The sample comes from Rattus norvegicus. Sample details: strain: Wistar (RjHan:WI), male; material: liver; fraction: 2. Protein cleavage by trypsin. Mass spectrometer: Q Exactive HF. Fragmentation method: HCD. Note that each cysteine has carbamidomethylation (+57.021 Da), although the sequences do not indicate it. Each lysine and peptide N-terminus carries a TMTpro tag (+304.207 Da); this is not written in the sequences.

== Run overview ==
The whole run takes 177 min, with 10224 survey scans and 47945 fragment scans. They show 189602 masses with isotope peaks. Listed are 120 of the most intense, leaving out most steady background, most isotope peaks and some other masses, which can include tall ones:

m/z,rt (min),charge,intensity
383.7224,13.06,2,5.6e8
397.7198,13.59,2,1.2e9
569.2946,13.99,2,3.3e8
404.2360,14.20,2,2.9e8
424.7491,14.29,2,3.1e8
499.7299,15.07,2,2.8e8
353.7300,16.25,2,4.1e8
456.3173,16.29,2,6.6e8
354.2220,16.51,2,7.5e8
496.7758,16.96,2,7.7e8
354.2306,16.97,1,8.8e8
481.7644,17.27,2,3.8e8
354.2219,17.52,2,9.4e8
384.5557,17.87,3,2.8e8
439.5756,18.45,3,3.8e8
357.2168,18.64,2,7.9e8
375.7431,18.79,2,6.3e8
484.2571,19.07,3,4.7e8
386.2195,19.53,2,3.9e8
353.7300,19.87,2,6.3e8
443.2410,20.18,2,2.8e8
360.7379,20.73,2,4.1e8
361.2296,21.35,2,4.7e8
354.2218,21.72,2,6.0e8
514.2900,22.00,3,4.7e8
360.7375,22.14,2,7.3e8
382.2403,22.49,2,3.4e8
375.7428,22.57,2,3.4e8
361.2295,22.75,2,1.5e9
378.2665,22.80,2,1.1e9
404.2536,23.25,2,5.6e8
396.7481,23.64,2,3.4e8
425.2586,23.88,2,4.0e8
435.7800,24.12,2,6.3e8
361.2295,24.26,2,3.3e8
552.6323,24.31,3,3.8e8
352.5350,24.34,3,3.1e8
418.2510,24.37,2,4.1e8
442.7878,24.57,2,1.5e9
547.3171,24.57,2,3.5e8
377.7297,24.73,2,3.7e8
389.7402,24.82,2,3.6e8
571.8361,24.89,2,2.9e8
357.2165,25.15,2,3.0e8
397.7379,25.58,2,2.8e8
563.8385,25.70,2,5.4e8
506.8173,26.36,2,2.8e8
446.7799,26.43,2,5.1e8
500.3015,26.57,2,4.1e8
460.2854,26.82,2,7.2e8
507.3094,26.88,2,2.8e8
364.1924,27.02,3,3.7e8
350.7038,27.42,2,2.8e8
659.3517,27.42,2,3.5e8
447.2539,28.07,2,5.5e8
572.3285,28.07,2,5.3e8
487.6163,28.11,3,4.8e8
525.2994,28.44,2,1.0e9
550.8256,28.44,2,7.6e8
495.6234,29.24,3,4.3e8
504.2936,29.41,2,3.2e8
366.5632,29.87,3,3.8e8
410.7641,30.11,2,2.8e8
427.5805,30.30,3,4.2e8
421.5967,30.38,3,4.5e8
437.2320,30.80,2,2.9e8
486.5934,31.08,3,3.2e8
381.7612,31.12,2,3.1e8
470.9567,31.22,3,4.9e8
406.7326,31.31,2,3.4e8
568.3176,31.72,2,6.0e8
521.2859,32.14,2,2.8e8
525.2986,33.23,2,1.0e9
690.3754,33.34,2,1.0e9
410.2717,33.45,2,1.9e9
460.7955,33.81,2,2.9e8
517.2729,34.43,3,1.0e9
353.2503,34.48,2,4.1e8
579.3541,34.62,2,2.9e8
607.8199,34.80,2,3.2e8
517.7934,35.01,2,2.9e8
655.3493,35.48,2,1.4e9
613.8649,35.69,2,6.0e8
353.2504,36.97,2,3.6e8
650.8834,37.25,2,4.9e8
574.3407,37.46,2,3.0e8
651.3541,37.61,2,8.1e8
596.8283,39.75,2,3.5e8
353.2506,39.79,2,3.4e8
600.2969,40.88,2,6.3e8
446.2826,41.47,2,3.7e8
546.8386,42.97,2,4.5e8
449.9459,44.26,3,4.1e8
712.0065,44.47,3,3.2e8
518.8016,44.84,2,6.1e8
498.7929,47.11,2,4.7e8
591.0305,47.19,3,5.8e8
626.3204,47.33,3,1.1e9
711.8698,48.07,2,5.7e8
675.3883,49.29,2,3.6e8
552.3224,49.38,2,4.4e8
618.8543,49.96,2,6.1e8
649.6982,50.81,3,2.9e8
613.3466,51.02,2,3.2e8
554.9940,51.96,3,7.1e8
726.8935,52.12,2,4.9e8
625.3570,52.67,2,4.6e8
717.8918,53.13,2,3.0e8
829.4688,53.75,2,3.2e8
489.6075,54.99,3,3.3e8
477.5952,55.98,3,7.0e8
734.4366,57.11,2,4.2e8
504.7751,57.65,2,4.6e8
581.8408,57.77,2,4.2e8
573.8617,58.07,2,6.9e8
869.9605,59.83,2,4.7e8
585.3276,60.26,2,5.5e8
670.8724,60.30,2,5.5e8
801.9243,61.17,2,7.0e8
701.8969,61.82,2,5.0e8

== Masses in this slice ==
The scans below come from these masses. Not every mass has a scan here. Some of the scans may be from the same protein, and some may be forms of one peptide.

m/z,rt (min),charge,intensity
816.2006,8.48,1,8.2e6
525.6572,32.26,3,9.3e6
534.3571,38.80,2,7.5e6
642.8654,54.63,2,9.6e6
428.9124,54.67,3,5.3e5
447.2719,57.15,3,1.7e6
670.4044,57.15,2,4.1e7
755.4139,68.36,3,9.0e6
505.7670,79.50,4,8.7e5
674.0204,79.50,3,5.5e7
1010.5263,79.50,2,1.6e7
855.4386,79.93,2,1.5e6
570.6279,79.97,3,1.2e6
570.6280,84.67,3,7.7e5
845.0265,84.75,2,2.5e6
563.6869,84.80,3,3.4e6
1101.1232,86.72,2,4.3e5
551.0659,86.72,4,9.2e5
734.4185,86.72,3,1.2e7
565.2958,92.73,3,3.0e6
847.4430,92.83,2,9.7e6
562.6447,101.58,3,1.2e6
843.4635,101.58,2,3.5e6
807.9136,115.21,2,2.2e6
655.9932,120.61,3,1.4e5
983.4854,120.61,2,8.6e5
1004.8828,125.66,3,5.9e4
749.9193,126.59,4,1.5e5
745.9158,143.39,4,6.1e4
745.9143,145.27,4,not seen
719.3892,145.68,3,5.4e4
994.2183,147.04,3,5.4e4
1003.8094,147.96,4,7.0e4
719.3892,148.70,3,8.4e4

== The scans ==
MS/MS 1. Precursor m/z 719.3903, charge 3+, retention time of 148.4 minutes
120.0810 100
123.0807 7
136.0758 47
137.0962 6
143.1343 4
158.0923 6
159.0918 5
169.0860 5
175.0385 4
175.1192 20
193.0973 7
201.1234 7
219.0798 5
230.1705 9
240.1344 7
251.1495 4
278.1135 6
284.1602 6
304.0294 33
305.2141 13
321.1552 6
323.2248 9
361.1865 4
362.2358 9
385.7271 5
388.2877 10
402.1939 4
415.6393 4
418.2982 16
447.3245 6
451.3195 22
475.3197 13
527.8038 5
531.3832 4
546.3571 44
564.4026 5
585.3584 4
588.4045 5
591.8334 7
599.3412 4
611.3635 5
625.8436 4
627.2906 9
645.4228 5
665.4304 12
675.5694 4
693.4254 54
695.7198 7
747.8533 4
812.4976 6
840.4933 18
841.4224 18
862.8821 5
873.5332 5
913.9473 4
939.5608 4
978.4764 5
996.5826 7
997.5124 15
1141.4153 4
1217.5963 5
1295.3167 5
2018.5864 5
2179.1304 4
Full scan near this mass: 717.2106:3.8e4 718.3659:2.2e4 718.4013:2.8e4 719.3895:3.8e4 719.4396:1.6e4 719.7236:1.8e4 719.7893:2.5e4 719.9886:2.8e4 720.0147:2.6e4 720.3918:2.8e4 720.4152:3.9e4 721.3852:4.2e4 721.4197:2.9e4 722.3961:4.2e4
Fragment matches:
immonium F 120.0810
immonium Y 136.0758
y1-NH3 158.0923
y1 175.1192
int VT 201.1234
int SM 219.0798
int GYG 278.1135
cleaved tag 305.2141
y2-NH3 321.1552
b1 362.2358
a2 447.3245
b2 475.3197
b3 546.3571
y5 627.2906
a4 665.4304
b4 693.4254
a5 812.4976
b5 840.4933
y7 841.4224
b6 939.5608
b7 996.5826
y9 997.5124
y11 1217.5963
Peptide: GLAFFVGYGVTLSMAYR (prob. 99%)
Protein: Microsomal glutathione S-transferase 1 (Mgst1, P08011)

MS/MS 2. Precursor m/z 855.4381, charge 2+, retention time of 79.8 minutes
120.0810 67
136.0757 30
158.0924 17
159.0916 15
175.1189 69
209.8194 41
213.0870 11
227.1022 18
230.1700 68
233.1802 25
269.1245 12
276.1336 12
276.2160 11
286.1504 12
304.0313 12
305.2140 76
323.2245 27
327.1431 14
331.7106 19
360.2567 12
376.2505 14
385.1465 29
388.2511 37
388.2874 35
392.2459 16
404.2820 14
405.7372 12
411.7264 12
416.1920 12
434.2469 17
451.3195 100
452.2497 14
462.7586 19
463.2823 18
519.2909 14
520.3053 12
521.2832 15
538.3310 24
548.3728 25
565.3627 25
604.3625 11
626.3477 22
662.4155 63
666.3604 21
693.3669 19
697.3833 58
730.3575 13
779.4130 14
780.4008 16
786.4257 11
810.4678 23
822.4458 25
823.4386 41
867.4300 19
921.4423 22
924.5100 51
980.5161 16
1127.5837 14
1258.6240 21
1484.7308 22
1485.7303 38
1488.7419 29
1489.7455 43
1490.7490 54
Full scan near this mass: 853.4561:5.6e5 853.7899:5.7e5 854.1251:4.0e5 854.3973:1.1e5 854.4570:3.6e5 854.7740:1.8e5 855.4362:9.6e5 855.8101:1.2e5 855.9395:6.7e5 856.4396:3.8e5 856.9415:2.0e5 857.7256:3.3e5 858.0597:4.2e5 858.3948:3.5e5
Fragment matches:
immonium F 120.0810
y1-NH3 158.0924
y1 175.1189
y2-NH3 286.1504
cleaved tag 305.2140
b1 452.2497
b2-CH4SO 519.2909
y4 521.2832
b3-CH4SO 666.3604
y6 693.3669
b3 730.3575
y7 780.4008
prec-CH4SO 2+ 823.4386
y8 867.4300
y9 980.5161
y10 1127.5837
y11 1258.6240
Peptide: M(ox)MFLSSATAFQR (prob. 99%)
Protein: Microsomal glutathione S-transferase 1 (Mgst1, P08011)

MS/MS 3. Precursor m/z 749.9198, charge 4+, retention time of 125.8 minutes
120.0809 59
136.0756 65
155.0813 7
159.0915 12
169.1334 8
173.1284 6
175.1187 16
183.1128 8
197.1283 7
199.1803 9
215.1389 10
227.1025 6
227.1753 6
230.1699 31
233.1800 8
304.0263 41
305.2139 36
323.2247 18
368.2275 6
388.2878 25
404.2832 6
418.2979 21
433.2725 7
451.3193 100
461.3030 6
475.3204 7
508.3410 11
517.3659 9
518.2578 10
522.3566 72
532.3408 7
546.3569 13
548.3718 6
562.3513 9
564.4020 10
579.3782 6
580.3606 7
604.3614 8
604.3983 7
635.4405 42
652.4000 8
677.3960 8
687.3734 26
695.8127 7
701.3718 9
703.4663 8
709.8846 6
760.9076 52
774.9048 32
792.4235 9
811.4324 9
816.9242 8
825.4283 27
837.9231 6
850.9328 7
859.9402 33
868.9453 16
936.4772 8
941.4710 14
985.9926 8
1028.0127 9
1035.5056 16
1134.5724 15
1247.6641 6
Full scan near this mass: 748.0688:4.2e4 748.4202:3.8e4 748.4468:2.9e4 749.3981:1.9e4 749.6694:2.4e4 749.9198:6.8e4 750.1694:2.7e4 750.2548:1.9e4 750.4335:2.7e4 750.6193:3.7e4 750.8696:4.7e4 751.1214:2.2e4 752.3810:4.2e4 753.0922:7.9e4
Fragment matches:
immonium F 120.0809
immonium Y 136.0756
cleaved tag 305.2139
b1 433.2725
y1 451.3193
y7-H2O 2+ 508.3410
y2 522.3566
b2 546.3569
y3 635.4405
b3 677.3960
b4 792.4235
b6 1035.5056
b7 1134.5724
b8 1247.6641
Peptide: QLMDNEVLM(ox)AFTSYATIILAK (prob. 90%)
Protein: Microsomal glutathione S-transferase 1 (Mgst1, P08011)

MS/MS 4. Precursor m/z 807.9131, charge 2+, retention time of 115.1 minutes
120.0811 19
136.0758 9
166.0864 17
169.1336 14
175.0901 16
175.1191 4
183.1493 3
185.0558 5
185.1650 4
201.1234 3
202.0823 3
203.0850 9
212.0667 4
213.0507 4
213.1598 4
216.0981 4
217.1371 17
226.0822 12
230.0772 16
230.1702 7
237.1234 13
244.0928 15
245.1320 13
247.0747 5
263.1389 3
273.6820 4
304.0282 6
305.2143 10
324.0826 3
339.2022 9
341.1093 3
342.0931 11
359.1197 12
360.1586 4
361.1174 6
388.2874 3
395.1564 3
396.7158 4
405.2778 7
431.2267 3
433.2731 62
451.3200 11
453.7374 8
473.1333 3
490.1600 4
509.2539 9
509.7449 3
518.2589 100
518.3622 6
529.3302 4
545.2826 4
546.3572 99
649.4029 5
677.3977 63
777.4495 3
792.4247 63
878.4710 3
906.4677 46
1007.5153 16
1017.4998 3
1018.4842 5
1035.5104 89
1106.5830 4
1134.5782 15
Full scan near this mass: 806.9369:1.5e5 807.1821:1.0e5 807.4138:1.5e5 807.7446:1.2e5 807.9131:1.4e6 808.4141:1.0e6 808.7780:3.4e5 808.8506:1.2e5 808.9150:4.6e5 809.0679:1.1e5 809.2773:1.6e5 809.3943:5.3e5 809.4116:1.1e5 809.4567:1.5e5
Against scan 3, this peptide measures about 1381.84 Da lighter. Recurring here: that scan's b1, b2, b3, b4, b6 and b7.
Fragment matches:
immonium F 120.0811
y1 166.0864
int MA-CO 175.0901
int VL-CO 185.1650
int DN-CO 202.0823
int MA 203.0850
int VL 213.1598
int NE-CO 216.0981
int LM-CO 217.1371
int NE-H2O 226.0822
int DN 230.0772
y2 237.1234
int NE 244.0928
int LM 245.1320
int MD 247.0747
cleaved tag 305.2143
int DNE-H2O 341.1093
int DNE 359.1197
int LMD 360.1586
int MDN 361.1174
a1 405.2778
b1 433.2731
int MDNE 490.1600
a2 518.3622
b2-NH3 529.3302
b2 546.3572
a3 649.4029
b3 677.3977
b4 792.4247
a5 878.4710
b5 906.4677
a6 1007.5153
b6-H2O 1017.4998
b6-NH3 1018.4842
b6 1035.5104
a7 1106.5830
b7 1134.5782
Peptide: QLMDNEVLMAF (prob. 99%)
Protein: Microsomal glutathione S-transferase 1 (Mgst1, P08011)

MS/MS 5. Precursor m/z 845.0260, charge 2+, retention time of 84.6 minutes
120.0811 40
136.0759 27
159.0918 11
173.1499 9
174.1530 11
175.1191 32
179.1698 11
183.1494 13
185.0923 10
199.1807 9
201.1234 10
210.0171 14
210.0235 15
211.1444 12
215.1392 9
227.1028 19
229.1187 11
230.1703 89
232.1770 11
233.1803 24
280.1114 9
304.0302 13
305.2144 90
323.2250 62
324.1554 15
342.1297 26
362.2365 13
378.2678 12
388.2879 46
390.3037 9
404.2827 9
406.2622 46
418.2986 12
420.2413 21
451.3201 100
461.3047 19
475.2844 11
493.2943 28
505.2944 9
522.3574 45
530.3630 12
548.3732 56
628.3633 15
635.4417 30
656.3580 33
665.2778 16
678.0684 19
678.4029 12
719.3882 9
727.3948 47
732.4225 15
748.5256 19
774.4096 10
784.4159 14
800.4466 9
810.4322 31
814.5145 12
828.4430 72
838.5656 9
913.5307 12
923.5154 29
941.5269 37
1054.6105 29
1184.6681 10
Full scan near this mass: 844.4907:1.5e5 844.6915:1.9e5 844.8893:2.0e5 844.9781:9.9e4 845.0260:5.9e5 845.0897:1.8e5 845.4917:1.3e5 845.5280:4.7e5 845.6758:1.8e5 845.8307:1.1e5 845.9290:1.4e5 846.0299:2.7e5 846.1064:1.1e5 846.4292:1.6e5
Relative to scan 3, this peptide measures about 1307.61 Da lighter. Recurring here: that scan's y1, y2 and y3.
Fragment matches:
immonium Y 136.0759
cleaved tag 305.2144
a1 378.2678
b1 406.2622
y1 451.3201
b2-H2O 475.2844
b2 493.2943
y2 522.3574
a3 628.3633
y3 635.4417
b3 656.3580
b4 727.3948
y4 748.5256
a5 800.4466
b5-H2O 810.4322
b5 828.4430
a6 913.5307
b6-H2O 923.5154
b6 941.5269
b7 1054.6105
Peptide: TSYATIILAK (prob. 99%)
Protein: Microsomal glutathione S-transferase 1 (Mgst1, P08011)

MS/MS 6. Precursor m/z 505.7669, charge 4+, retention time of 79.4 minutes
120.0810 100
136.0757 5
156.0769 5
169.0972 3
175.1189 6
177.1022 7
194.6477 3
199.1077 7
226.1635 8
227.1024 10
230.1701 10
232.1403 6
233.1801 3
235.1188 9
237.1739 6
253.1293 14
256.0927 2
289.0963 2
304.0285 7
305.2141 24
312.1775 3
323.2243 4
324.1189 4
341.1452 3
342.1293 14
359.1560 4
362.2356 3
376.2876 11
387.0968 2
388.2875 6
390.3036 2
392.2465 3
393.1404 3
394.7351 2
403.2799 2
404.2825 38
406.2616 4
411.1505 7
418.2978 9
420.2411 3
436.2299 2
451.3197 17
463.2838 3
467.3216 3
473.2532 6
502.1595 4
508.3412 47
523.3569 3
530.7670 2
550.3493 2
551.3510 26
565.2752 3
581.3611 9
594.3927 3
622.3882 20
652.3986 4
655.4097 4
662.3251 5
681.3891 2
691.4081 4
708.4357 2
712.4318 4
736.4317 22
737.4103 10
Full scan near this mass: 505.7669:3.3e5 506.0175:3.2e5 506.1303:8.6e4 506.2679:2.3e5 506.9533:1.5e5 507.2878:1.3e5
Fragment matches:
immonium F 120.0810
int PE-CO 199.1077
y1 2+ 226.1635
int PE 227.1024
int CAG 289.0963
cleaved tag 305.2141
int PED-H2O 324.1189
int NPE 341.1452
int PED 342.1293
a1 376.2876
b1 404.2825
y1 451.3197
int PEDC 502.1595
y2 508.3412
a2 523.3569
b2 551.3510
a3 594.3927
b3 622.3882
y3 655.4097
a4 708.4357
y4 712.4318
b4 736.4317
Peptide: VFANPEDCAGFGK (prob. 99%)
Protein: Microsomal glutathione S-transferase 1 (Mgst1, P08011)

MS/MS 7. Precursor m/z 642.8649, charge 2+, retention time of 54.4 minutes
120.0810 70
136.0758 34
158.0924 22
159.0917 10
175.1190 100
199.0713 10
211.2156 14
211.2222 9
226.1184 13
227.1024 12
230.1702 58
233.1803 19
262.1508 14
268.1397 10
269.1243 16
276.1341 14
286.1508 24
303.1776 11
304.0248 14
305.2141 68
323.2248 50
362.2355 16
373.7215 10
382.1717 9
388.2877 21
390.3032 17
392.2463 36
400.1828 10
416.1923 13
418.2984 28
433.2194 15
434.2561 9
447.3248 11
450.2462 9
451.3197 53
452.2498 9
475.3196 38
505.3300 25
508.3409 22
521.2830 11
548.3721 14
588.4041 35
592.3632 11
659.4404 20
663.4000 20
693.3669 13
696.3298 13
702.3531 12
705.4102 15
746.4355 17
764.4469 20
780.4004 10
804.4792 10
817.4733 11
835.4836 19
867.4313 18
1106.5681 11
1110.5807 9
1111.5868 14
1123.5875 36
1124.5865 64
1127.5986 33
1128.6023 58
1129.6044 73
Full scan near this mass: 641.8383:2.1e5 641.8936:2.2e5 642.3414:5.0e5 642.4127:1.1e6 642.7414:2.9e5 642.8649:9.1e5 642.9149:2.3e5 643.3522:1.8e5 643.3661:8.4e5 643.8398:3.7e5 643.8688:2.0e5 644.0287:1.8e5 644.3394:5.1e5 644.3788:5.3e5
Relative to scan 2, the neutral mass is about 425.15 Da lighter. The peaks in common include scan 2's y1, y4, y6, y7 and y8.
Fragment matches:
immonium F 120.0810
y1-NH3 158.0924
y1 175.1190
y2-NH3 286.1508
y2 303.1776
cleaved tag 305.2141
a1 390.3032
b1 418.2984
y3-NH3 433.2194
y3 450.2462
b2 505.3300
y4 521.2830
b3 592.3632
b4 663.4000
y6 693.3669
b5-H2O 746.4355
b5 764.4469
y7 780.4004
b6-H2O 817.4733
b6 835.4836
y8 867.4313
Peptide: LSSATAFQR (prob. 99%)
Protein: Microsomal glutathione S-transferase 1 (Mgst1, P08011)

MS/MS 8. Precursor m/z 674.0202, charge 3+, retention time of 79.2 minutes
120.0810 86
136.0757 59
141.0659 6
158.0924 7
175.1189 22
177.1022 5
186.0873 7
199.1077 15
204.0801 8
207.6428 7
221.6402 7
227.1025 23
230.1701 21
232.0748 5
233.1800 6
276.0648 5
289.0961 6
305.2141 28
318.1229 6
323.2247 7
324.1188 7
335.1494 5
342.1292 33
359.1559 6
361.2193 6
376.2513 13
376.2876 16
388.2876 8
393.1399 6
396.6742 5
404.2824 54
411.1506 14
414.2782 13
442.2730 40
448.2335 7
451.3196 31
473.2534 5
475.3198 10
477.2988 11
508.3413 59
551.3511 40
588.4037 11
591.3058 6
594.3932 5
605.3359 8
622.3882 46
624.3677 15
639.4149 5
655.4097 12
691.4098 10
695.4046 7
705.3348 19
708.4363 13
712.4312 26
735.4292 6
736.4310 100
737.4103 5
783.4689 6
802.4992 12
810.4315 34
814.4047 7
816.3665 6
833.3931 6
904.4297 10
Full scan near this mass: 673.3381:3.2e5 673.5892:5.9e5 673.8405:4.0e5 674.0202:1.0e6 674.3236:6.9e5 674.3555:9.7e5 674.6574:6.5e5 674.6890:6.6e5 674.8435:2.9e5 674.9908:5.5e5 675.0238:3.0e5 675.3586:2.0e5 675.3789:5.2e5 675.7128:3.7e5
The same neutral mass as scan 6, at another charge and at about the same time. The peaks in common include that scan's b1, b2, b3, b4, y1, y2, y3 and y4.
Fragment matches:
immonium F 120.0810
int AN-CO 158.0924
int AN 186.0873
int PE-CO 199.1077
int CA-CO 204.0801
int PE 227.1025
int CA 232.0748
int DC 276.0648
int CAG 289.0961
cleaved tag 305.2141
int PED-H2O 324.1188
int PED 342.1292
a1 376.2876
b1 404.2824
y1 451.3196
y2 508.3413
b2 551.3511
a3 594.3932
b3 622.3882
y3 655.4097
y4-NH3 695.4046
a4 708.4363
y4 712.4312
b4 736.4310
y5 783.4689
Peptide: VFANPEDCAGFGK (prob. 99%)
Protein: Microsomal glutathione S-transferase 1 (Mgst1, P08011)

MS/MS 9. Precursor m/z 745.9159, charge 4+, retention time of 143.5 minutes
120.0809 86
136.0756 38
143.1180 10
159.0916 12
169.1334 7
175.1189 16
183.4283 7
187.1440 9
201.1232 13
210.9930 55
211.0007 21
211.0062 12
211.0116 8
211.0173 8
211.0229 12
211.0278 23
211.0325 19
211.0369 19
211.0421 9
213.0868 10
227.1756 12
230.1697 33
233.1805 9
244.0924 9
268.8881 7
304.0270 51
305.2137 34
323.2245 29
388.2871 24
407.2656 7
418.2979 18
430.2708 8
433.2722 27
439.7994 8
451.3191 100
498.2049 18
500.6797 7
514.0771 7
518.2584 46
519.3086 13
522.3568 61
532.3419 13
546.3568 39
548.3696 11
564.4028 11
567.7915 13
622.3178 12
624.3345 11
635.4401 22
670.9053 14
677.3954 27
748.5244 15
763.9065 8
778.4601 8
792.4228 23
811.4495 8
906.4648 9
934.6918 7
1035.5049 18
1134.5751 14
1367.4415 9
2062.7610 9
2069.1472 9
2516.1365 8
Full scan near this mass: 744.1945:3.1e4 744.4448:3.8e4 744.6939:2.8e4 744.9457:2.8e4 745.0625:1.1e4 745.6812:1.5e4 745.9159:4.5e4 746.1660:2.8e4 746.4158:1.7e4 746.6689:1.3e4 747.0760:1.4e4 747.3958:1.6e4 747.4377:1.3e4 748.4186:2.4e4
Against scan 3, this peptide measures about 16.02 Da lighter. Recurring here: that scan's b2, b3, b4, b6, b7, y1, y2 and y3.
Fragment matches:
immonium F 120.0809
immonium Y 136.0756
cleaved tag 305.2137
b1 433.2722
y1 451.3191
y2 522.3568
b2 546.3568
y3 635.4401
b3 677.3954
y4 748.5244
b4 792.4228
b5 906.4648
b6 1035.5049
b7 1134.5751
Peptide: QLMDNEVLMAFTSYATIILAK (prob. 99%)
Protein: Microsomal glutathione S-transferase 1 (Mgst1, P08011)

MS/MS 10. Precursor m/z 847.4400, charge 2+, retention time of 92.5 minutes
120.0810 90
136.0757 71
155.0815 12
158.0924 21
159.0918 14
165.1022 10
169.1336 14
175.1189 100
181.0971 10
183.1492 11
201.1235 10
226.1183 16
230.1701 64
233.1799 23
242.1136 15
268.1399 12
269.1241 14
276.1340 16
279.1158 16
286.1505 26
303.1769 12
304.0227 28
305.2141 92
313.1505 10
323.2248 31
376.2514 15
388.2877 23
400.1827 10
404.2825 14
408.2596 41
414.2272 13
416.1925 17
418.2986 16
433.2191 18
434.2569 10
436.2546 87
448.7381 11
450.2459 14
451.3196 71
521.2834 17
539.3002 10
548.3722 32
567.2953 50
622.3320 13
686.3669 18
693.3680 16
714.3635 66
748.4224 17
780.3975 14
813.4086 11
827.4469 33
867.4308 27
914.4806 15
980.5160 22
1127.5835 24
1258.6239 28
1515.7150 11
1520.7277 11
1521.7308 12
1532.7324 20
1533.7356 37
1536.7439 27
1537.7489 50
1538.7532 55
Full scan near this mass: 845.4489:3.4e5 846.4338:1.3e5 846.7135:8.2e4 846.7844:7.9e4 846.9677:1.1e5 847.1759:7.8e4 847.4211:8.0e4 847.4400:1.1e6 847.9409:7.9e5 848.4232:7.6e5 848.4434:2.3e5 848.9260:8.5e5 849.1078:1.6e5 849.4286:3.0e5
Against scan 2, this peptide measures about 16.00 Da lighter. The peaks in common include scan 2's y1, y4, y6, y7, y8, y9, y10 and y11. Shifted by that mass: scan 2's b1 to 436.2546, b3 to 714.3635.
Fragment matches:
immonium F 120.0810
y1-NH3 158.0924
y1 175.1189
int LS 201.1235
int FQ 276.1340
int MF 279.1158
y2-NH3 286.1505
y2 303.1769
cleaved tag 305.2141
a1 408.2596
y3-NH3 433.2191
b1 436.2546
y3 450.2459
y4 521.2834
a2 539.3002
b2 567.2953
y5 622.3320
a3 686.3669
y6 693.3680
b3 714.3635
y7 780.3975
b4 827.4469
y8 867.4308
b5 914.4806
y9 980.5160
y10 1127.5835
y11 1258.6239
Peptide: MMFLSSATAFQR (prob. 99%)
Protein: Microsomal glutathione S-transferase 1 (Mgst1, P08011)

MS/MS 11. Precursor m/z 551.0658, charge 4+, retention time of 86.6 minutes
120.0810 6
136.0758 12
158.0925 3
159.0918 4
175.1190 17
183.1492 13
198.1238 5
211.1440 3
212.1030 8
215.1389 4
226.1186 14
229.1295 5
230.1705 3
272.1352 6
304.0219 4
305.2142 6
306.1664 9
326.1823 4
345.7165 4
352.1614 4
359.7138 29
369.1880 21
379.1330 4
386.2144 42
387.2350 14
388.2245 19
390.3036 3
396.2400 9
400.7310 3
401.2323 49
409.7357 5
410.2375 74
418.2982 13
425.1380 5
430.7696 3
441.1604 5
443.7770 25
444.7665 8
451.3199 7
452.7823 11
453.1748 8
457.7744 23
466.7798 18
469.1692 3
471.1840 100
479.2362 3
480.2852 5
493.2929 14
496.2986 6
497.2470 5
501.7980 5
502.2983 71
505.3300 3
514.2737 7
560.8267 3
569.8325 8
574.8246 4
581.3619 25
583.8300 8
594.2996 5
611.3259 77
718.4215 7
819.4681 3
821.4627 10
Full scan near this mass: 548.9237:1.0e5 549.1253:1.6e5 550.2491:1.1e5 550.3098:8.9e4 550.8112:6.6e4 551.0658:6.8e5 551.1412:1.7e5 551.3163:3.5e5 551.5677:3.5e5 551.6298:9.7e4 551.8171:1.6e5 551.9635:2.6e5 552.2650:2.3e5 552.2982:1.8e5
Fragment matches:
immonium Y 136.0758
y1-NH3 158.0925
y1 175.1190
int PL-CO 183.1492
int PQ-CO 198.1238
int PL 211.1440
int PN 212.1030
int TI 215.1389
int PQ 226.1186
y2-NH3 272.1352
cleaved tag 305.2142
y5 2+ 306.1664
b3 2+ 359.7138
y3-NH3 369.1880
y3 386.2144
a1 390.3036
b4-H2O 2+ 401.2323
b4 2+ 410.2375
b1 418.2982
b5-H2O 2+ 457.7744
b5 2+ 466.7798
b6-H2O 2+ 493.2929
y4-NH3 497.2470
b6 2+ 502.2983
y4 514.2737
b7-H2O 2+ 574.8246
b2 581.3619
b7 2+ 583.8300
y5-NH3 594.2996
y5 611.3259
b3 718.4215
b4 819.4681
y7 821.4627
Peptide: IYHTIAYLTPLPQPNR (prob. 99%)
Protein: Microsomal glutathione S-transferase 1 (Mgst1, P08011)

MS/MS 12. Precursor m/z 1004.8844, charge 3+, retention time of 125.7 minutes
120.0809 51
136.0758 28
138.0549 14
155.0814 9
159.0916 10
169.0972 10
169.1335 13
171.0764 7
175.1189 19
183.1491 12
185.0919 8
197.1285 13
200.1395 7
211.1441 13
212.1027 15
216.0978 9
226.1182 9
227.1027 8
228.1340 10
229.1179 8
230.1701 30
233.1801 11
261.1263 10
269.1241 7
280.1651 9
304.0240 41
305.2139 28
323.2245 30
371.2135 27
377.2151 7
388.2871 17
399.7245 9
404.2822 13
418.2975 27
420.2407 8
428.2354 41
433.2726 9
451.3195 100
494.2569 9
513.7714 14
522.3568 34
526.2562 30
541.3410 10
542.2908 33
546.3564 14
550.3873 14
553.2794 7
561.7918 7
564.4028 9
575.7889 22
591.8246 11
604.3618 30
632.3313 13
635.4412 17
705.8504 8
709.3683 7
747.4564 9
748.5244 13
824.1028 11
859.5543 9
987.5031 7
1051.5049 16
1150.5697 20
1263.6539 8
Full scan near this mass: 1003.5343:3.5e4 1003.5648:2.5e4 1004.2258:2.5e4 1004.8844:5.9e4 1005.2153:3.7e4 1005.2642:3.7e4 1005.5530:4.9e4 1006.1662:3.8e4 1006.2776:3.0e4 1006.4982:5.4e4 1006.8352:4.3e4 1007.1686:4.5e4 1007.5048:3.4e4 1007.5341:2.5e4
Against scan 3, the neutral mass is about 15.98 Da heavier. The peaks in common include that scan's b1, b2, y1, y2 and y3. Moved by the same mass: that scan's b6 to 1051.5049, b7 to 1150.5697, b8 to 1263.6539.
Fragment matches:
immonium F 120.0809
immonium Y 136.0758
cleaved tag 305.2139
b1 433.2726
y1 451.3195
y2 522.3568
b2 546.3564
y3 635.4412
y4 748.5244
b6-CH4SO 987.5031
b6 1051.5049
b7 1150.5697
b8 1263.6539
Peptide: QLM(ox)DNEVLM(ox)AFTSYATIILAK (prob. 90%)
Protein: Microsomal glutathione S-transferase 1 (Mgst1, P08011)

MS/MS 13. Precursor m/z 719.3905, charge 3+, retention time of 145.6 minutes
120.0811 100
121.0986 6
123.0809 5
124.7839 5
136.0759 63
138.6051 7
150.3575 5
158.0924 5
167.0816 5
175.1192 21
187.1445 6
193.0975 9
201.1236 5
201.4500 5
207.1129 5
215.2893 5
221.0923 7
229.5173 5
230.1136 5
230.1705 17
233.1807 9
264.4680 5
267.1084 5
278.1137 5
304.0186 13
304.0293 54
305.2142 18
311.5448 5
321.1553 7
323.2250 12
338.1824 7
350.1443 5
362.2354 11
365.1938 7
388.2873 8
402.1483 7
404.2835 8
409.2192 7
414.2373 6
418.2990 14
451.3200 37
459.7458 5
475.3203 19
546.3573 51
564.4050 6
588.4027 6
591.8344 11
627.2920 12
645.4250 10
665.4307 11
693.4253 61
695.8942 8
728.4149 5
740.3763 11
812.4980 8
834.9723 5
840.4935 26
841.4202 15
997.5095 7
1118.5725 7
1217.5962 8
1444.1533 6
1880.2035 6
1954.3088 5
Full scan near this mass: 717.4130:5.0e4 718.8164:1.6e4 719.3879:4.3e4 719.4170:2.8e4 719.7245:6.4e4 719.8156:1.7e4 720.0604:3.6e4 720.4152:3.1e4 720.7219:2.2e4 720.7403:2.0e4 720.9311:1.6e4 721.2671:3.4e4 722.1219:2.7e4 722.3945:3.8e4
The same precursor as scan 1, but 3 min earlier. Recurring here: scan 1's b3, b4, b5, y1, y5, y7, y9 and y11.
Fragment matches:
immonium F 120.0811
immonium Y 136.0759
y1-NH3 158.0924
y1 175.1192
int GY-CO 193.0975
int VT 201.1236
int GY 221.0923
int GYG 278.1137
cleaved tag 305.2142
y2-NH3 321.1553
y2 338.1824
b1 362.2354
y3 409.2192
b2 475.3203
b3 546.3573
y5 627.2920
a4 665.4307
b4 693.4253
y6 740.3763
a5 812.4980
b5 840.4935
y7 841.4202
y9 997.5095
y11 1217.5962
Peptide: GLAFFVGYGVTLSMAYR (prob. 99%)
Protein: Microsomal glutathione S-transferase 1 (Mgst1, P08011)

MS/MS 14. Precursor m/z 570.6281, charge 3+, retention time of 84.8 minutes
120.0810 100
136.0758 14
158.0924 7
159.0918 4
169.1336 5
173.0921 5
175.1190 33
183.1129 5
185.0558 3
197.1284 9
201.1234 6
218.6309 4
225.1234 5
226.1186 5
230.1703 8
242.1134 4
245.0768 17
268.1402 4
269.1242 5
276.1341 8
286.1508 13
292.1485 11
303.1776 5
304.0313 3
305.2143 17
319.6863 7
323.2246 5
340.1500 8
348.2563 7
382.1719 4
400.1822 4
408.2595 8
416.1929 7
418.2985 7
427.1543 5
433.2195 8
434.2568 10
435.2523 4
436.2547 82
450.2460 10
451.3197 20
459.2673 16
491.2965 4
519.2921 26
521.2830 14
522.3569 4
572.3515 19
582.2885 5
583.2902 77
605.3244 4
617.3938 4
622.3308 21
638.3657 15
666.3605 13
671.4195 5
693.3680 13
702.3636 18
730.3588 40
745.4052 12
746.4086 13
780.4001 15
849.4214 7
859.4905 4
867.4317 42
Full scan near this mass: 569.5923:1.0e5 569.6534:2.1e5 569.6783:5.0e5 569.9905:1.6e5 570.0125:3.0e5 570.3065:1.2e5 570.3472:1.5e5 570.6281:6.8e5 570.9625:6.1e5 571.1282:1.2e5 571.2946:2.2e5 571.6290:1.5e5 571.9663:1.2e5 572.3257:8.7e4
Same neutral mass as scan 2, in a different charge state, but 5 min later. A modification may sit on another residue here, which would move the fragments between the two sites. The peaks in common include that scan's b3, y1, y4, y6, y7 and y8.
Fragment matches:
immonium F 120.0810
y1-NH3 158.0924
int AT 173.0921
y1 175.1190
int LS-H2O 183.1129
int LS 201.1234
int FQ 276.1341
y2-NH3 286.1508
y2 303.1776
cleaved tag 305.2143
a1 408.2595
y3-NH3 433.2195
b1 436.2547
y3 450.2460
b2-CH4SO 519.2921
y4 521.2830
b2 583.2902
y5 622.3308
b3-CH4SO 666.3605
y6 693.3680
a3 702.3636
b3 730.3588
y7 780.4001
y8-H2O 849.4214
y8 867.4317
Peptide: MM(ox)FLSSATAFQR (prob. 98%)
Protein: Microsomal glutathione S-transferase 1 (Mgst1, P08011)

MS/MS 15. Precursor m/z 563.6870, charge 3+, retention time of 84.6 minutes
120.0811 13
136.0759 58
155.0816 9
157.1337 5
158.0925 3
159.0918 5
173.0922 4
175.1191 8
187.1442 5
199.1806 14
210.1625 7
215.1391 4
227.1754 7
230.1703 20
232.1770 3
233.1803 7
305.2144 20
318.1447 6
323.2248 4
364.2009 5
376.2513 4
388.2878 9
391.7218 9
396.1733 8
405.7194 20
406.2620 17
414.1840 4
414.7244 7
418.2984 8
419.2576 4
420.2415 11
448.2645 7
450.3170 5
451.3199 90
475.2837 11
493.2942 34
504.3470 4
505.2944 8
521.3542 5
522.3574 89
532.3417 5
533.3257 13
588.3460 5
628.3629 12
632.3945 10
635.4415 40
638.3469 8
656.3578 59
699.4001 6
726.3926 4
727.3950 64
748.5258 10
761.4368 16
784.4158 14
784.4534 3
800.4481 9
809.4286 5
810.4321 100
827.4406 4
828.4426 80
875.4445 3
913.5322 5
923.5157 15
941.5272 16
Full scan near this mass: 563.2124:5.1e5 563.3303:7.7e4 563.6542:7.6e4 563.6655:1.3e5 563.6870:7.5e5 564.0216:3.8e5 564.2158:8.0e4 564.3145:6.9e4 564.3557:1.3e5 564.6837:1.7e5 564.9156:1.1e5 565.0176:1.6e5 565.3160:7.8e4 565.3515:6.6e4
The same neutral mass as scan 5, in a different charge state and at about the same time. Recurring here: scan 5's b3, b4, b5, b6, y1, y2, y3 and y4.
Fragment matches:
immonium Y 136.0759
int AT-H2O 155.0816
int AT 173.0922
int TI-CO 187.1442
int II-CO 199.1806
int TI 215.1391
int II 227.1754
cleaved tag 305.2144
b1 406.2620
y1 451.3199
b2-H2O 475.2837
b2 493.2942
y2-H2O 504.3470
y2 522.3574
a3 628.3629
y3 635.4415
b3-H2O 638.3469
b3 656.3578
a4 699.4001
b4 727.3950
y4 748.5258
a5 800.4481
b5-H2O 810.4321
b5 828.4426
a6 913.5322
b6-H2O 923.5157
b6 941.5272
Peptide: TSYATIILAK (prob. 99%)
Protein: Microsomal glutathione S-transferase 1 (Mgst1, P08011)

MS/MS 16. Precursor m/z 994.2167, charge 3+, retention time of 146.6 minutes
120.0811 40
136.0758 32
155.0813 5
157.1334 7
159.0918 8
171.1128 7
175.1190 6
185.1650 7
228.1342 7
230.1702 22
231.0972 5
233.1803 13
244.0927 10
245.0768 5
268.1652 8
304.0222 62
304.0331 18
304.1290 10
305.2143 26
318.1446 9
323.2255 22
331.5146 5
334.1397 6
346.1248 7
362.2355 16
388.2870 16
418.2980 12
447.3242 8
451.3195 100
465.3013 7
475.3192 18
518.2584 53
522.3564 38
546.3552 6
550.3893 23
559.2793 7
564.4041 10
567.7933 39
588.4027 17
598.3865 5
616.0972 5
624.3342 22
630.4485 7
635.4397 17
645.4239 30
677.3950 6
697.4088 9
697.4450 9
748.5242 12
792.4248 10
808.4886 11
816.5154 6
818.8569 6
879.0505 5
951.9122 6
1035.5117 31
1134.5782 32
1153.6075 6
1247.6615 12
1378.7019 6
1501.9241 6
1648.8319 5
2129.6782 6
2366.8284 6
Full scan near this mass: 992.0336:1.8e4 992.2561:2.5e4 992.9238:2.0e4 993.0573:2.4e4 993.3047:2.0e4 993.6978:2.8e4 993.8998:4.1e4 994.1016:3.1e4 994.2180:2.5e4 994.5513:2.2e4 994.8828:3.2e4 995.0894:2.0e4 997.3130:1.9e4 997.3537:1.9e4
The same neutral mass as scan 9, in a different charge state, but 3 min later. Recurring here: that scan's b3, b4, b6, b7, y1, y2, y3 and y4.
Fragment matches:
immonium F 120.0811
immonium Y 136.0758
cleaved tag 305.2143
y1 451.3195
y2 522.3564
b2 546.3552
y3 635.4397
b3 677.3950
y4 748.5242
b4 792.4248
b6 1035.5117
b7 1134.5782
b8 1247.6615
b9 1378.7019
Peptide: QLMDNEVLMAFTSYATIILAK (prob. 95%)
Protein: Microsomal glutathione S-transferase 1 (Mgst1, P08011)

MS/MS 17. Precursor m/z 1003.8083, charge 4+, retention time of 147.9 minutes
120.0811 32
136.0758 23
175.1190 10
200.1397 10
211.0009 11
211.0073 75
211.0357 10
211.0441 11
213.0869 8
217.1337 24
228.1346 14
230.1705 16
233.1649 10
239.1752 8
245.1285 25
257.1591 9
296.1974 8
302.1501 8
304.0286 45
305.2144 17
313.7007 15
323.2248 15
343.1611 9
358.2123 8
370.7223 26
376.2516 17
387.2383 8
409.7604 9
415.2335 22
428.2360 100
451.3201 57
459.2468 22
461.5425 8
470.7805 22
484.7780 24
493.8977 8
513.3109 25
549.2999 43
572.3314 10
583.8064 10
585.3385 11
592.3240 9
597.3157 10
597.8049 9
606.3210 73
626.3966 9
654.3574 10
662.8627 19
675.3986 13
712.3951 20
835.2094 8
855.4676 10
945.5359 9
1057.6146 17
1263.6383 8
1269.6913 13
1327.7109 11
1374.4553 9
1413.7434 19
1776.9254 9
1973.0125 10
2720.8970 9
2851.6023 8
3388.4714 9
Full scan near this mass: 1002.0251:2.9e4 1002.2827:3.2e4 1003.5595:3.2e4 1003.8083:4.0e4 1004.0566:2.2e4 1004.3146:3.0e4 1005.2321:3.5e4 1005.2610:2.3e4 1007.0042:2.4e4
Fragment matches:
immonium F 120.0811
immonium Y 136.0758
y1 175.1190
int LN-CO 200.1397
int PD 213.0869
int PF-CO 217.1337
int LN 228.1346
int PF 245.1285
b2 2+ 257.1591
cleaved tag 305.2144
b3 2+ 313.7007
int LND 343.1611
int PFL 358.2123
b4 2+ 370.7223
b1 376.2516
int PFLG 415.2335
b5 2+ 428.2360
y3 459.2468
b6 2+ 484.7780
b2 513.3109
b7 2+ 549.2999
y4 572.3314
int PFLGIG 585.3385
b8-H2O 2+ 597.3157
b8-NH3 2+ 597.8049
b8 2+ 606.3210
b3 626.3966
b9 2+ 662.8627
b10 2+ 712.3951
b5 855.4676
y9 1057.6146
y11 1269.6913
y13 1413.7434
y16 1776.9254
Peptide: AHLNDLENIVPFLGIGLLYSLSGPDLSTALIHFR selected as M+2 (prob. 99%)
Protein: Microsomal glutathione S-transferase 1 (Mgst1, P08011)

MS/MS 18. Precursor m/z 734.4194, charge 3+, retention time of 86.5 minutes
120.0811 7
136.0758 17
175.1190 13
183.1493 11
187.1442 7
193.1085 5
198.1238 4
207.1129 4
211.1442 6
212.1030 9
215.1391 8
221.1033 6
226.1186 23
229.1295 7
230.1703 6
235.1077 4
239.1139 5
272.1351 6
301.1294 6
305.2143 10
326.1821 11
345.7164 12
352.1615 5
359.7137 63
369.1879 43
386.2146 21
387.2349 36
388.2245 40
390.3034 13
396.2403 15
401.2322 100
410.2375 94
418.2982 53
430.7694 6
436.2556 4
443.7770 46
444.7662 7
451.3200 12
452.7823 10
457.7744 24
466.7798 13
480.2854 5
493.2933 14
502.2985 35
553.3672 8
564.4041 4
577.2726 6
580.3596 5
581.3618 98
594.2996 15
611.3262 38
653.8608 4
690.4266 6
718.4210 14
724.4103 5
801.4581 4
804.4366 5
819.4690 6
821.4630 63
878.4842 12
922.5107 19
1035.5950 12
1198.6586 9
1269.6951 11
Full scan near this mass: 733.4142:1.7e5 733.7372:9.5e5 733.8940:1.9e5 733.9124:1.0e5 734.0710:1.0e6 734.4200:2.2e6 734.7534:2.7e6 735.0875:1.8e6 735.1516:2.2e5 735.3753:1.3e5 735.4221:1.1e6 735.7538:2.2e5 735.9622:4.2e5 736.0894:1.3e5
The same neutral mass as scan 11, at another charge and at about the same time. Recurring here: that scan's b4, b4 2+, b5 2+, b6 2+, y1, y3, y5 and y7.
Fragment matches:
immonium Y 136.0758
y1 175.1190
int PL-CO 183.1493
int TI-CO 187.1442
int PQ-CO 198.1238
int AY-CO 207.1129
int PL 211.1442
int PN 212.1030
int TI 215.1391
int HT-H2O 221.1033
int PQ 226.1186
int AY 235.1077
int HT 239.1139
y2-NH3 272.1351
int YH 301.1294
cleaved tag 305.2143
b3 2+ 359.7137
y3-NH3 369.1879
y3 386.2146
a1 390.3034
b4-H2O 2+ 401.2322
b4 2+ 410.2375
b1 418.2982
int PLPQ 436.2556
b5-H2O 2+ 457.7744
b5 2+ 466.7798
b6-H2O 2+ 493.2933
b6 2+ 502.2985
a2 553.3672
b2 581.3618
y5-NH3 594.2996
y5 611.3262
a3 690.4266
b3 718.4210
y6 724.4103
b4-H2O 801.4581
y7-NH3 804.4366
b4 819.4690
y7 821.4630
y8 922.5107
y9 1035.5950
y10 1198.6586
y11 1269.6951
Peptide: IYHTIAYLTPLPQPNR (prob. 99%)
Protein: Microsomal glutathione S-transferase 1 (Mgst1, P08011)

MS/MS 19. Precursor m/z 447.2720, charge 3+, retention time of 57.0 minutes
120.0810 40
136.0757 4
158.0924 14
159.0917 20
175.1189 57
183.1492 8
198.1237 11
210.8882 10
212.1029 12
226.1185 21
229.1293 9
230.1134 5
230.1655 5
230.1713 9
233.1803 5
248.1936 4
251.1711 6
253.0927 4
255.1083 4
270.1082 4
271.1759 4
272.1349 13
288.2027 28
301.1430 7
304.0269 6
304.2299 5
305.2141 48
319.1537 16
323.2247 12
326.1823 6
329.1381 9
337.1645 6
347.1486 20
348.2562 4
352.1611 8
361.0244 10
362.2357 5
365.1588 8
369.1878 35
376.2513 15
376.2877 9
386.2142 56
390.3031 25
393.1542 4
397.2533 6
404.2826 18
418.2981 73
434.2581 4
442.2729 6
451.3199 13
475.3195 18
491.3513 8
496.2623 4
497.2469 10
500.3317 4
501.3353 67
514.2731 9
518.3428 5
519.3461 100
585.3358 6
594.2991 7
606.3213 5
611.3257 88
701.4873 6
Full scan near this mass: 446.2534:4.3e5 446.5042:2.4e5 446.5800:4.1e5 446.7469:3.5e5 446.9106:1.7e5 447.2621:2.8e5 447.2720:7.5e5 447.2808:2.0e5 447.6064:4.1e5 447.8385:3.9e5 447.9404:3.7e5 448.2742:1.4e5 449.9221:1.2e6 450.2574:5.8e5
Against scan 11, the neutral mass is about 861.44 Da lighter. Shared peaks include that scan's b1, y1, y3, y4 and y5.
Fragment matches:
y1-NH3 158.0924
y1 175.1189
int PQ-CO 198.1237
int PN 212.1029
int PQ 226.1185
y2-NH3 272.1349
cleaved tag 305.2141
y3-NH3 369.1878
y3 386.2142
a1 390.3031
b1 418.2981
a2 491.3513
y4-H2O 496.2623
y4-NH3 497.2469
b2-H2O 501.3353
y4 514.2731
b2 519.3461
y5-NH3 594.2991
y5 611.3257
Peptide: LTPLPQPNR (prob. 99%)
Protein: Microsomal glutathione S-transferase 1 (Mgst1, P08011)

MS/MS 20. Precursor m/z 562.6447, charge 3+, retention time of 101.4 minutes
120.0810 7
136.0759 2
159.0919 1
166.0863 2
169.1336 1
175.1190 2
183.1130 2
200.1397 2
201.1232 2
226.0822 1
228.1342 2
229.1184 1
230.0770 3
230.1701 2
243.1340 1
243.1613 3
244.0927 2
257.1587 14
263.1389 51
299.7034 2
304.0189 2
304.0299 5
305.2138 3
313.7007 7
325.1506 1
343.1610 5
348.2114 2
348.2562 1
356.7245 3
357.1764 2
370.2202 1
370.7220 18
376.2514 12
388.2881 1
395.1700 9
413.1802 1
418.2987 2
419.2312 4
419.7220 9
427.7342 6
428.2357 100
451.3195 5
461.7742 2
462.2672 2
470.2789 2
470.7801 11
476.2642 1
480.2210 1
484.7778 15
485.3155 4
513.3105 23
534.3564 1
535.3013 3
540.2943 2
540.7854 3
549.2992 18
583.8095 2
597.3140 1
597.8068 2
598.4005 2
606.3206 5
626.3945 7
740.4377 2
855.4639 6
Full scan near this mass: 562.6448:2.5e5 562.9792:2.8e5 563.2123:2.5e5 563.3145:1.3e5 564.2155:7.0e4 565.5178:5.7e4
Fragment matches:
immonium F 120.0810
y1 166.0863
int LN-CO 200.1397
int DL-CO 201.1232
int EN-H2O 226.0822
int LN 228.1342
int DL 229.1184
int ND 230.0770
int LE 243.1340
int EN 244.0927
b2 2+ 257.1587
y2 263.1389
cleaved tag 305.2138
b3 2+ 313.7007
int LND 343.1610
a1 348.2562
int LEN 357.1764
b4 2+ 370.7220
b1 376.2514
b5-H2O 2+ 419.2312
b5-NH3 2+ 419.7220
b5 2+ 428.2357
b6-NH3 2+ 476.2642
int HLND 480.2210
b6 2+ 484.7778
a2 485.3155
b2 513.3105
b7-H2O 2+ 540.2943
b7-NH3 2+ 540.7854
b7 2+ 549.2992
b8-H2O 2+ 597.3140
b8-NH3 2+ 597.8068
a3 598.4005
b8 2+ 606.3206
b3 626.3945
b4 740.4377
b5 855.4639
Peptide: AHLNDLENIVPF (prob. 99%)
Protein: Microsomal glutathione S-transferase 1 (Mgst1, P08011)

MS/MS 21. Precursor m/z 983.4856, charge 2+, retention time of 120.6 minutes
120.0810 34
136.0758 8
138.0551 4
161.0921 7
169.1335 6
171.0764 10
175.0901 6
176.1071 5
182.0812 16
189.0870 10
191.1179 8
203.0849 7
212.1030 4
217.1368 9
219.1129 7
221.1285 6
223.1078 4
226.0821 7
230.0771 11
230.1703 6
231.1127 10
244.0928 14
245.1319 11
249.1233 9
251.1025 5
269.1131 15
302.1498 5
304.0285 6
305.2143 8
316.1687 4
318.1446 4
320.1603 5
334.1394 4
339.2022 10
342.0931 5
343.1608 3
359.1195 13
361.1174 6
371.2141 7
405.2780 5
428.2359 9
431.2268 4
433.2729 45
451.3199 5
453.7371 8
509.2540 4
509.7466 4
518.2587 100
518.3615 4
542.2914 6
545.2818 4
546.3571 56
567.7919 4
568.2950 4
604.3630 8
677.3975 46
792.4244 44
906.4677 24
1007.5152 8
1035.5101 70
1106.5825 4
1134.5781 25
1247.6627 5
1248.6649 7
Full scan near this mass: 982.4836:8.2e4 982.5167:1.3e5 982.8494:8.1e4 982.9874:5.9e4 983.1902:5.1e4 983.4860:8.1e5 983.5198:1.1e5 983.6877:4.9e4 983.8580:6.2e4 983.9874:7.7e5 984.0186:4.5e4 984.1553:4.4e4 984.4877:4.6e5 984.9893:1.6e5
Compared with scan 4, the neutral mass is about 351.14 Da heavier. The peaks in common include scan 4's b1, b2, b3, b4, b5, b6 and b7.
Fragment matches:
immonium F 120.0810
immonium Y 136.0758
int TS-CO 161.0921
int TS-H2O 171.0764
int MA-CO 175.0901
y1 182.0812
int TS 189.0870
int AF-CO 191.1179
int MA 203.0849
int LM-CO 217.1368
int AF 219.1129
int FT-CO 221.1285
int NE-H2O 226.0821
int DN 230.0771
int FT-H2O 231.1127
int NE 244.0928
int LM 245.1319
int FT 249.1233
y2-H2O 251.1025
y2 269.1131
int AFT-H2O 302.1498
cleaved tag 305.2143
int LMA 316.1687
int AFT 320.1603
int NEV 343.1608
int DNE 359.1195
int MDN 361.1174
a1 405.2780
b1 433.2729
a2 518.3615
b2 546.3571
b3 677.3975
b4 792.4244
b5 906.4677
a6 1007.5152
b6 1035.5101
a7 1106.5825
b7 1134.5781
b8 1247.6627
b8 isotope 1248.6649
Peptide: QLMDNEVLMAFTSY (prob. 99%)
Protein: Microsomal glutathione S-transferase 1 (Mgst1, P08011)

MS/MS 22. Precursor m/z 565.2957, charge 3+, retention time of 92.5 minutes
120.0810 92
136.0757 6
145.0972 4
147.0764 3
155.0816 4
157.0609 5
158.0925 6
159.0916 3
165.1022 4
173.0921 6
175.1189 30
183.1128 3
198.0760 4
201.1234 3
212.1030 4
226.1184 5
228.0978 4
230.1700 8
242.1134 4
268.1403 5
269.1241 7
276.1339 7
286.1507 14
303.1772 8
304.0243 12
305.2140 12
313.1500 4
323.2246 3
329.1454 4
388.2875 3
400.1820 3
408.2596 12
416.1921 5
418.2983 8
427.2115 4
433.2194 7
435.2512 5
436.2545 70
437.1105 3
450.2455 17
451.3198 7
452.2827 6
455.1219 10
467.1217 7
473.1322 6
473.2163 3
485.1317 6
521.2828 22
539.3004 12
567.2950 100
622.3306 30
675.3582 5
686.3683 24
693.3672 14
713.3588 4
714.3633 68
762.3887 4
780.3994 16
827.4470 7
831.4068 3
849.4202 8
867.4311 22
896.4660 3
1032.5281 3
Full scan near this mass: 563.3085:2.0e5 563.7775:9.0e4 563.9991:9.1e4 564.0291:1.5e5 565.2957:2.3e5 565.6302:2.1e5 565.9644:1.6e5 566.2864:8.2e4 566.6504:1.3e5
Same neutral mass as scan 10, at another charge and at about the same time. Recurring here: that scan's y1, y2, y3, y4, y5, y6, y7 and y8.
Fragment matches:
immonium F 120.0810
int AT-CO 145.0972
int AT-H2O 155.0816
y1-NH3 158.0925
int AT 173.0921
y1 175.1189
int LS-H2O 183.1128
int LS 201.1234
int FQ 276.1339
y2-NH3 286.1507
y2 303.1772
cleaved tag 305.2140
a1 408.2596
y3-NH3 433.2194
b1 436.2545
y3 450.2455
y4 521.2828
a2 539.3004
b2 567.2950
y5 622.3306
y6-H2O 675.3582
a3 686.3683
y6 693.3672
b3 714.3633
y7-H2O 762.3887
y7 780.3994
b4 827.4470
y8-H2O 849.4202
y8 867.4311
b5-H2O 896.4660
Peptide: MMFLSSATAFQR (prob. 99%)
Protein: Microsomal glutathione S-transferase 1 (Mgst1, P08011)

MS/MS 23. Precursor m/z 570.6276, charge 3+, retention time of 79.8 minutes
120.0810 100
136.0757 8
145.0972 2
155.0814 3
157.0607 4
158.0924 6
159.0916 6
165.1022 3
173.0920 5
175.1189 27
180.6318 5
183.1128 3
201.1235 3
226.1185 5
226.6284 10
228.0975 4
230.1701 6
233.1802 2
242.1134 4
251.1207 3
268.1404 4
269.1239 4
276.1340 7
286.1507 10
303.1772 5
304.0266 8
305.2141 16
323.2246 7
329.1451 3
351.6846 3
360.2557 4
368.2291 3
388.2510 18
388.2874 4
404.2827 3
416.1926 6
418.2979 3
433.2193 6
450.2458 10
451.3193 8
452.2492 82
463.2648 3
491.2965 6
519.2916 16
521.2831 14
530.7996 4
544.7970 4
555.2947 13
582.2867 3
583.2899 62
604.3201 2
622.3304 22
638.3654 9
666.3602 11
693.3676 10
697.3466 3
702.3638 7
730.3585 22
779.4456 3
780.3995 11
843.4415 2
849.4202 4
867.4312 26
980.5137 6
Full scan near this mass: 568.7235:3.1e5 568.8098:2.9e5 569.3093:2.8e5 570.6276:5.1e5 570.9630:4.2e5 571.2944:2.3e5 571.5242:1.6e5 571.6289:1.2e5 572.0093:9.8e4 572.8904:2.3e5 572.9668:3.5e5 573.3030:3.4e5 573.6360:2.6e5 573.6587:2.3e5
The same neutral mass as scan 2, in a different charge state and at about the same time. Shared peaks include that scan's b1, b3, y1, y4, y6, y7, y8 and y9.
Fragment matches:
immonium F 120.0810
int AT-CO 145.0972
int AT-H2O 155.0814
y1-NH3 158.0924
int AT 173.0920
y1 175.1189
int LS-H2O 183.1128
int LS 201.1235
int FQ 276.1340
y2-NH3 286.1507
y2 303.1772
cleaved tag 305.2141
y3-NH3 433.2193
y3 450.2458
b1 452.2492
b2-CH4SO 519.2916
y4 521.2831
a2 555.2947
b2 583.2899
y5-H2O 604.3201
y5 622.3304
b3-CH4SO 666.3602
y6 693.3676
a3 702.3638
b3 730.3585
b4-CH4SO 779.4456
y7 780.3995
b4 843.4415
y8-H2O 849.4202
y8 867.4312
y9 980.5137
Peptide: M(ox)MFLSSATAFQR (prob. 98%)
Protein: Microsomal glutathione S-transferase 1 (Mgst1, P08011)

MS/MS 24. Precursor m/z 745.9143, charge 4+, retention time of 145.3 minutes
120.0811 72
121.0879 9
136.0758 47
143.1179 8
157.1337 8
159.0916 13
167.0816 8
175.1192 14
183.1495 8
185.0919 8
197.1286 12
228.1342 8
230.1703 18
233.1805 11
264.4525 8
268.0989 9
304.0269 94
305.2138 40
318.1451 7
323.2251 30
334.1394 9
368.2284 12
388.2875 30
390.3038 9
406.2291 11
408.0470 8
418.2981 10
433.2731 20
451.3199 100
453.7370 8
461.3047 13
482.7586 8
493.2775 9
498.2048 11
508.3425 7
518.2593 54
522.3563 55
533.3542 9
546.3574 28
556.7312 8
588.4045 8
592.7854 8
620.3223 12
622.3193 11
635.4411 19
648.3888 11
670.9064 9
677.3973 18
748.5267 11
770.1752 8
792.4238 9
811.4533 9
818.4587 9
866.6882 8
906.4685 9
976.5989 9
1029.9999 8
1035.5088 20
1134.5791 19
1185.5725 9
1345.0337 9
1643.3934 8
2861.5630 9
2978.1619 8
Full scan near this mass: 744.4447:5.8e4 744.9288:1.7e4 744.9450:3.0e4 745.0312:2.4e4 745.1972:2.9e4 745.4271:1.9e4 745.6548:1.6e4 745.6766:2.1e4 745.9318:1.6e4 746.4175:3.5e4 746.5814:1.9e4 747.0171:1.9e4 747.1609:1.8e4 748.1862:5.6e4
The same neutral mass as scan 16, at another charge. The peaks in common include scan 16's b3, b4, b6, b7, y1, y2, y3 and y4.
Fragment matches:
immonium F 120.0811
immonium Y 136.0758
cleaved tag 305.2138
b1 433.2731
y1 451.3199
y7-H2O 2+ 508.3425
y2 522.3563
b2 546.3574
y3 635.4411
b3 677.3973
y4 748.5267
b4 792.4238
b5 906.4685
b6 1035.5088
b7 1134.5791
Peptide: QLMDNEVLMAFTSYATIILAK (prob. 99%)
Protein: Microsomal glutathione S-transferase 1 (Mgst1, P08011)

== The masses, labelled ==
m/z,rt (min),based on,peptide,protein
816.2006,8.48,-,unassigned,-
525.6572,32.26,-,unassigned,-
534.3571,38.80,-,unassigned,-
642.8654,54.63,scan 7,LSSATAFQR,Mgst1
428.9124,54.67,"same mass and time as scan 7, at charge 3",LSSATAFQR,Mgst1
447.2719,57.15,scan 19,LTPLPQPNR,Mgst1
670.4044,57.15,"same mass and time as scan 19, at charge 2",LTPLPQPNR,Mgst1
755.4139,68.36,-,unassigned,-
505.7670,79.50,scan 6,VFANPEDCAGFGK,Mgst1
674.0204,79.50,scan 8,VFANPEDCAGFGK,Mgst1
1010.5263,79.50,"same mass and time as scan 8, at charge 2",VFANPEDCAGFGK,Mgst1
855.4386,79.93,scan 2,M(ox)MFLSSATAFQR,Mgst1
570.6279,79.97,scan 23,M(ox)MFLSSATAFQR,Mgst1
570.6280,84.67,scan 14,MM(ox)FLSSATAFQR,Mgst1
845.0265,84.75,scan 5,TSYATIILAK,Mgst1
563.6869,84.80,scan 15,TSYATIILAK,Mgst1
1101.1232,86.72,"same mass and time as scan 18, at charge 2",IYHTIAYLTPLPQPNR,Mgst1
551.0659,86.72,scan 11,IYHTIAYLTPLPQPNR,Mgst1
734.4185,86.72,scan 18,IYHTIAYLTPLPQPNR,Mgst1
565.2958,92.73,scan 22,MMFLSSATAFQR,Mgst1
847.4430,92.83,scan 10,MMFLSSATAFQR,Mgst1
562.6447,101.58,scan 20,AHLNDLENIVPF,Mgst1
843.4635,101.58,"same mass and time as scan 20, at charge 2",AHLNDLENIVPF,Mgst1
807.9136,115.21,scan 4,QLMDNEVLMAF,Mgst1
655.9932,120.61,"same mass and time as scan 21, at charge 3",QLMDNEVLMAFTSY,Mgst1
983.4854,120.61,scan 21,QLMDNEVLMAFTSY,Mgst1
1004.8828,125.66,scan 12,QLM(ox)DNEVLM(ox)AFTSYATIILAK,Mgst1
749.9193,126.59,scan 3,QLMDNEVLM(ox)AFTSYATIILAK,Mgst1
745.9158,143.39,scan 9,QLMDNEVLMAFTSYATIILAK,Mgst1
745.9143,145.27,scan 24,QLMDNEVLMAFTSYATIILAK,Mgst1
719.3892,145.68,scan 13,GLAFFVGYGVTLSMAYR,Mgst1
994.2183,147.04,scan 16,QLMDNEVLMAFTSYATIILAK,Mgst1
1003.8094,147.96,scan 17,AHLNDLENIVPFLGIGLLYSLSGPDLSTALIHFR selected as M+2,Mgst1
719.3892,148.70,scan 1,GLAFFVGYGVTLSMAYR,Mgst1

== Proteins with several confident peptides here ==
- Scans 1, 2, 3, 4, 5, 6, 7, 8, 9, 10, 11, 12, 13, 14, 15, 16, 17, 18, 19, 20, 21, 22, 23 and 24: 12 peptides of Microsomal glutathione S-transferase 1 (Mgst1, P08011). These scans cover residues 6-38, 43-55, 75-108 and 115-147 of its 155 residues.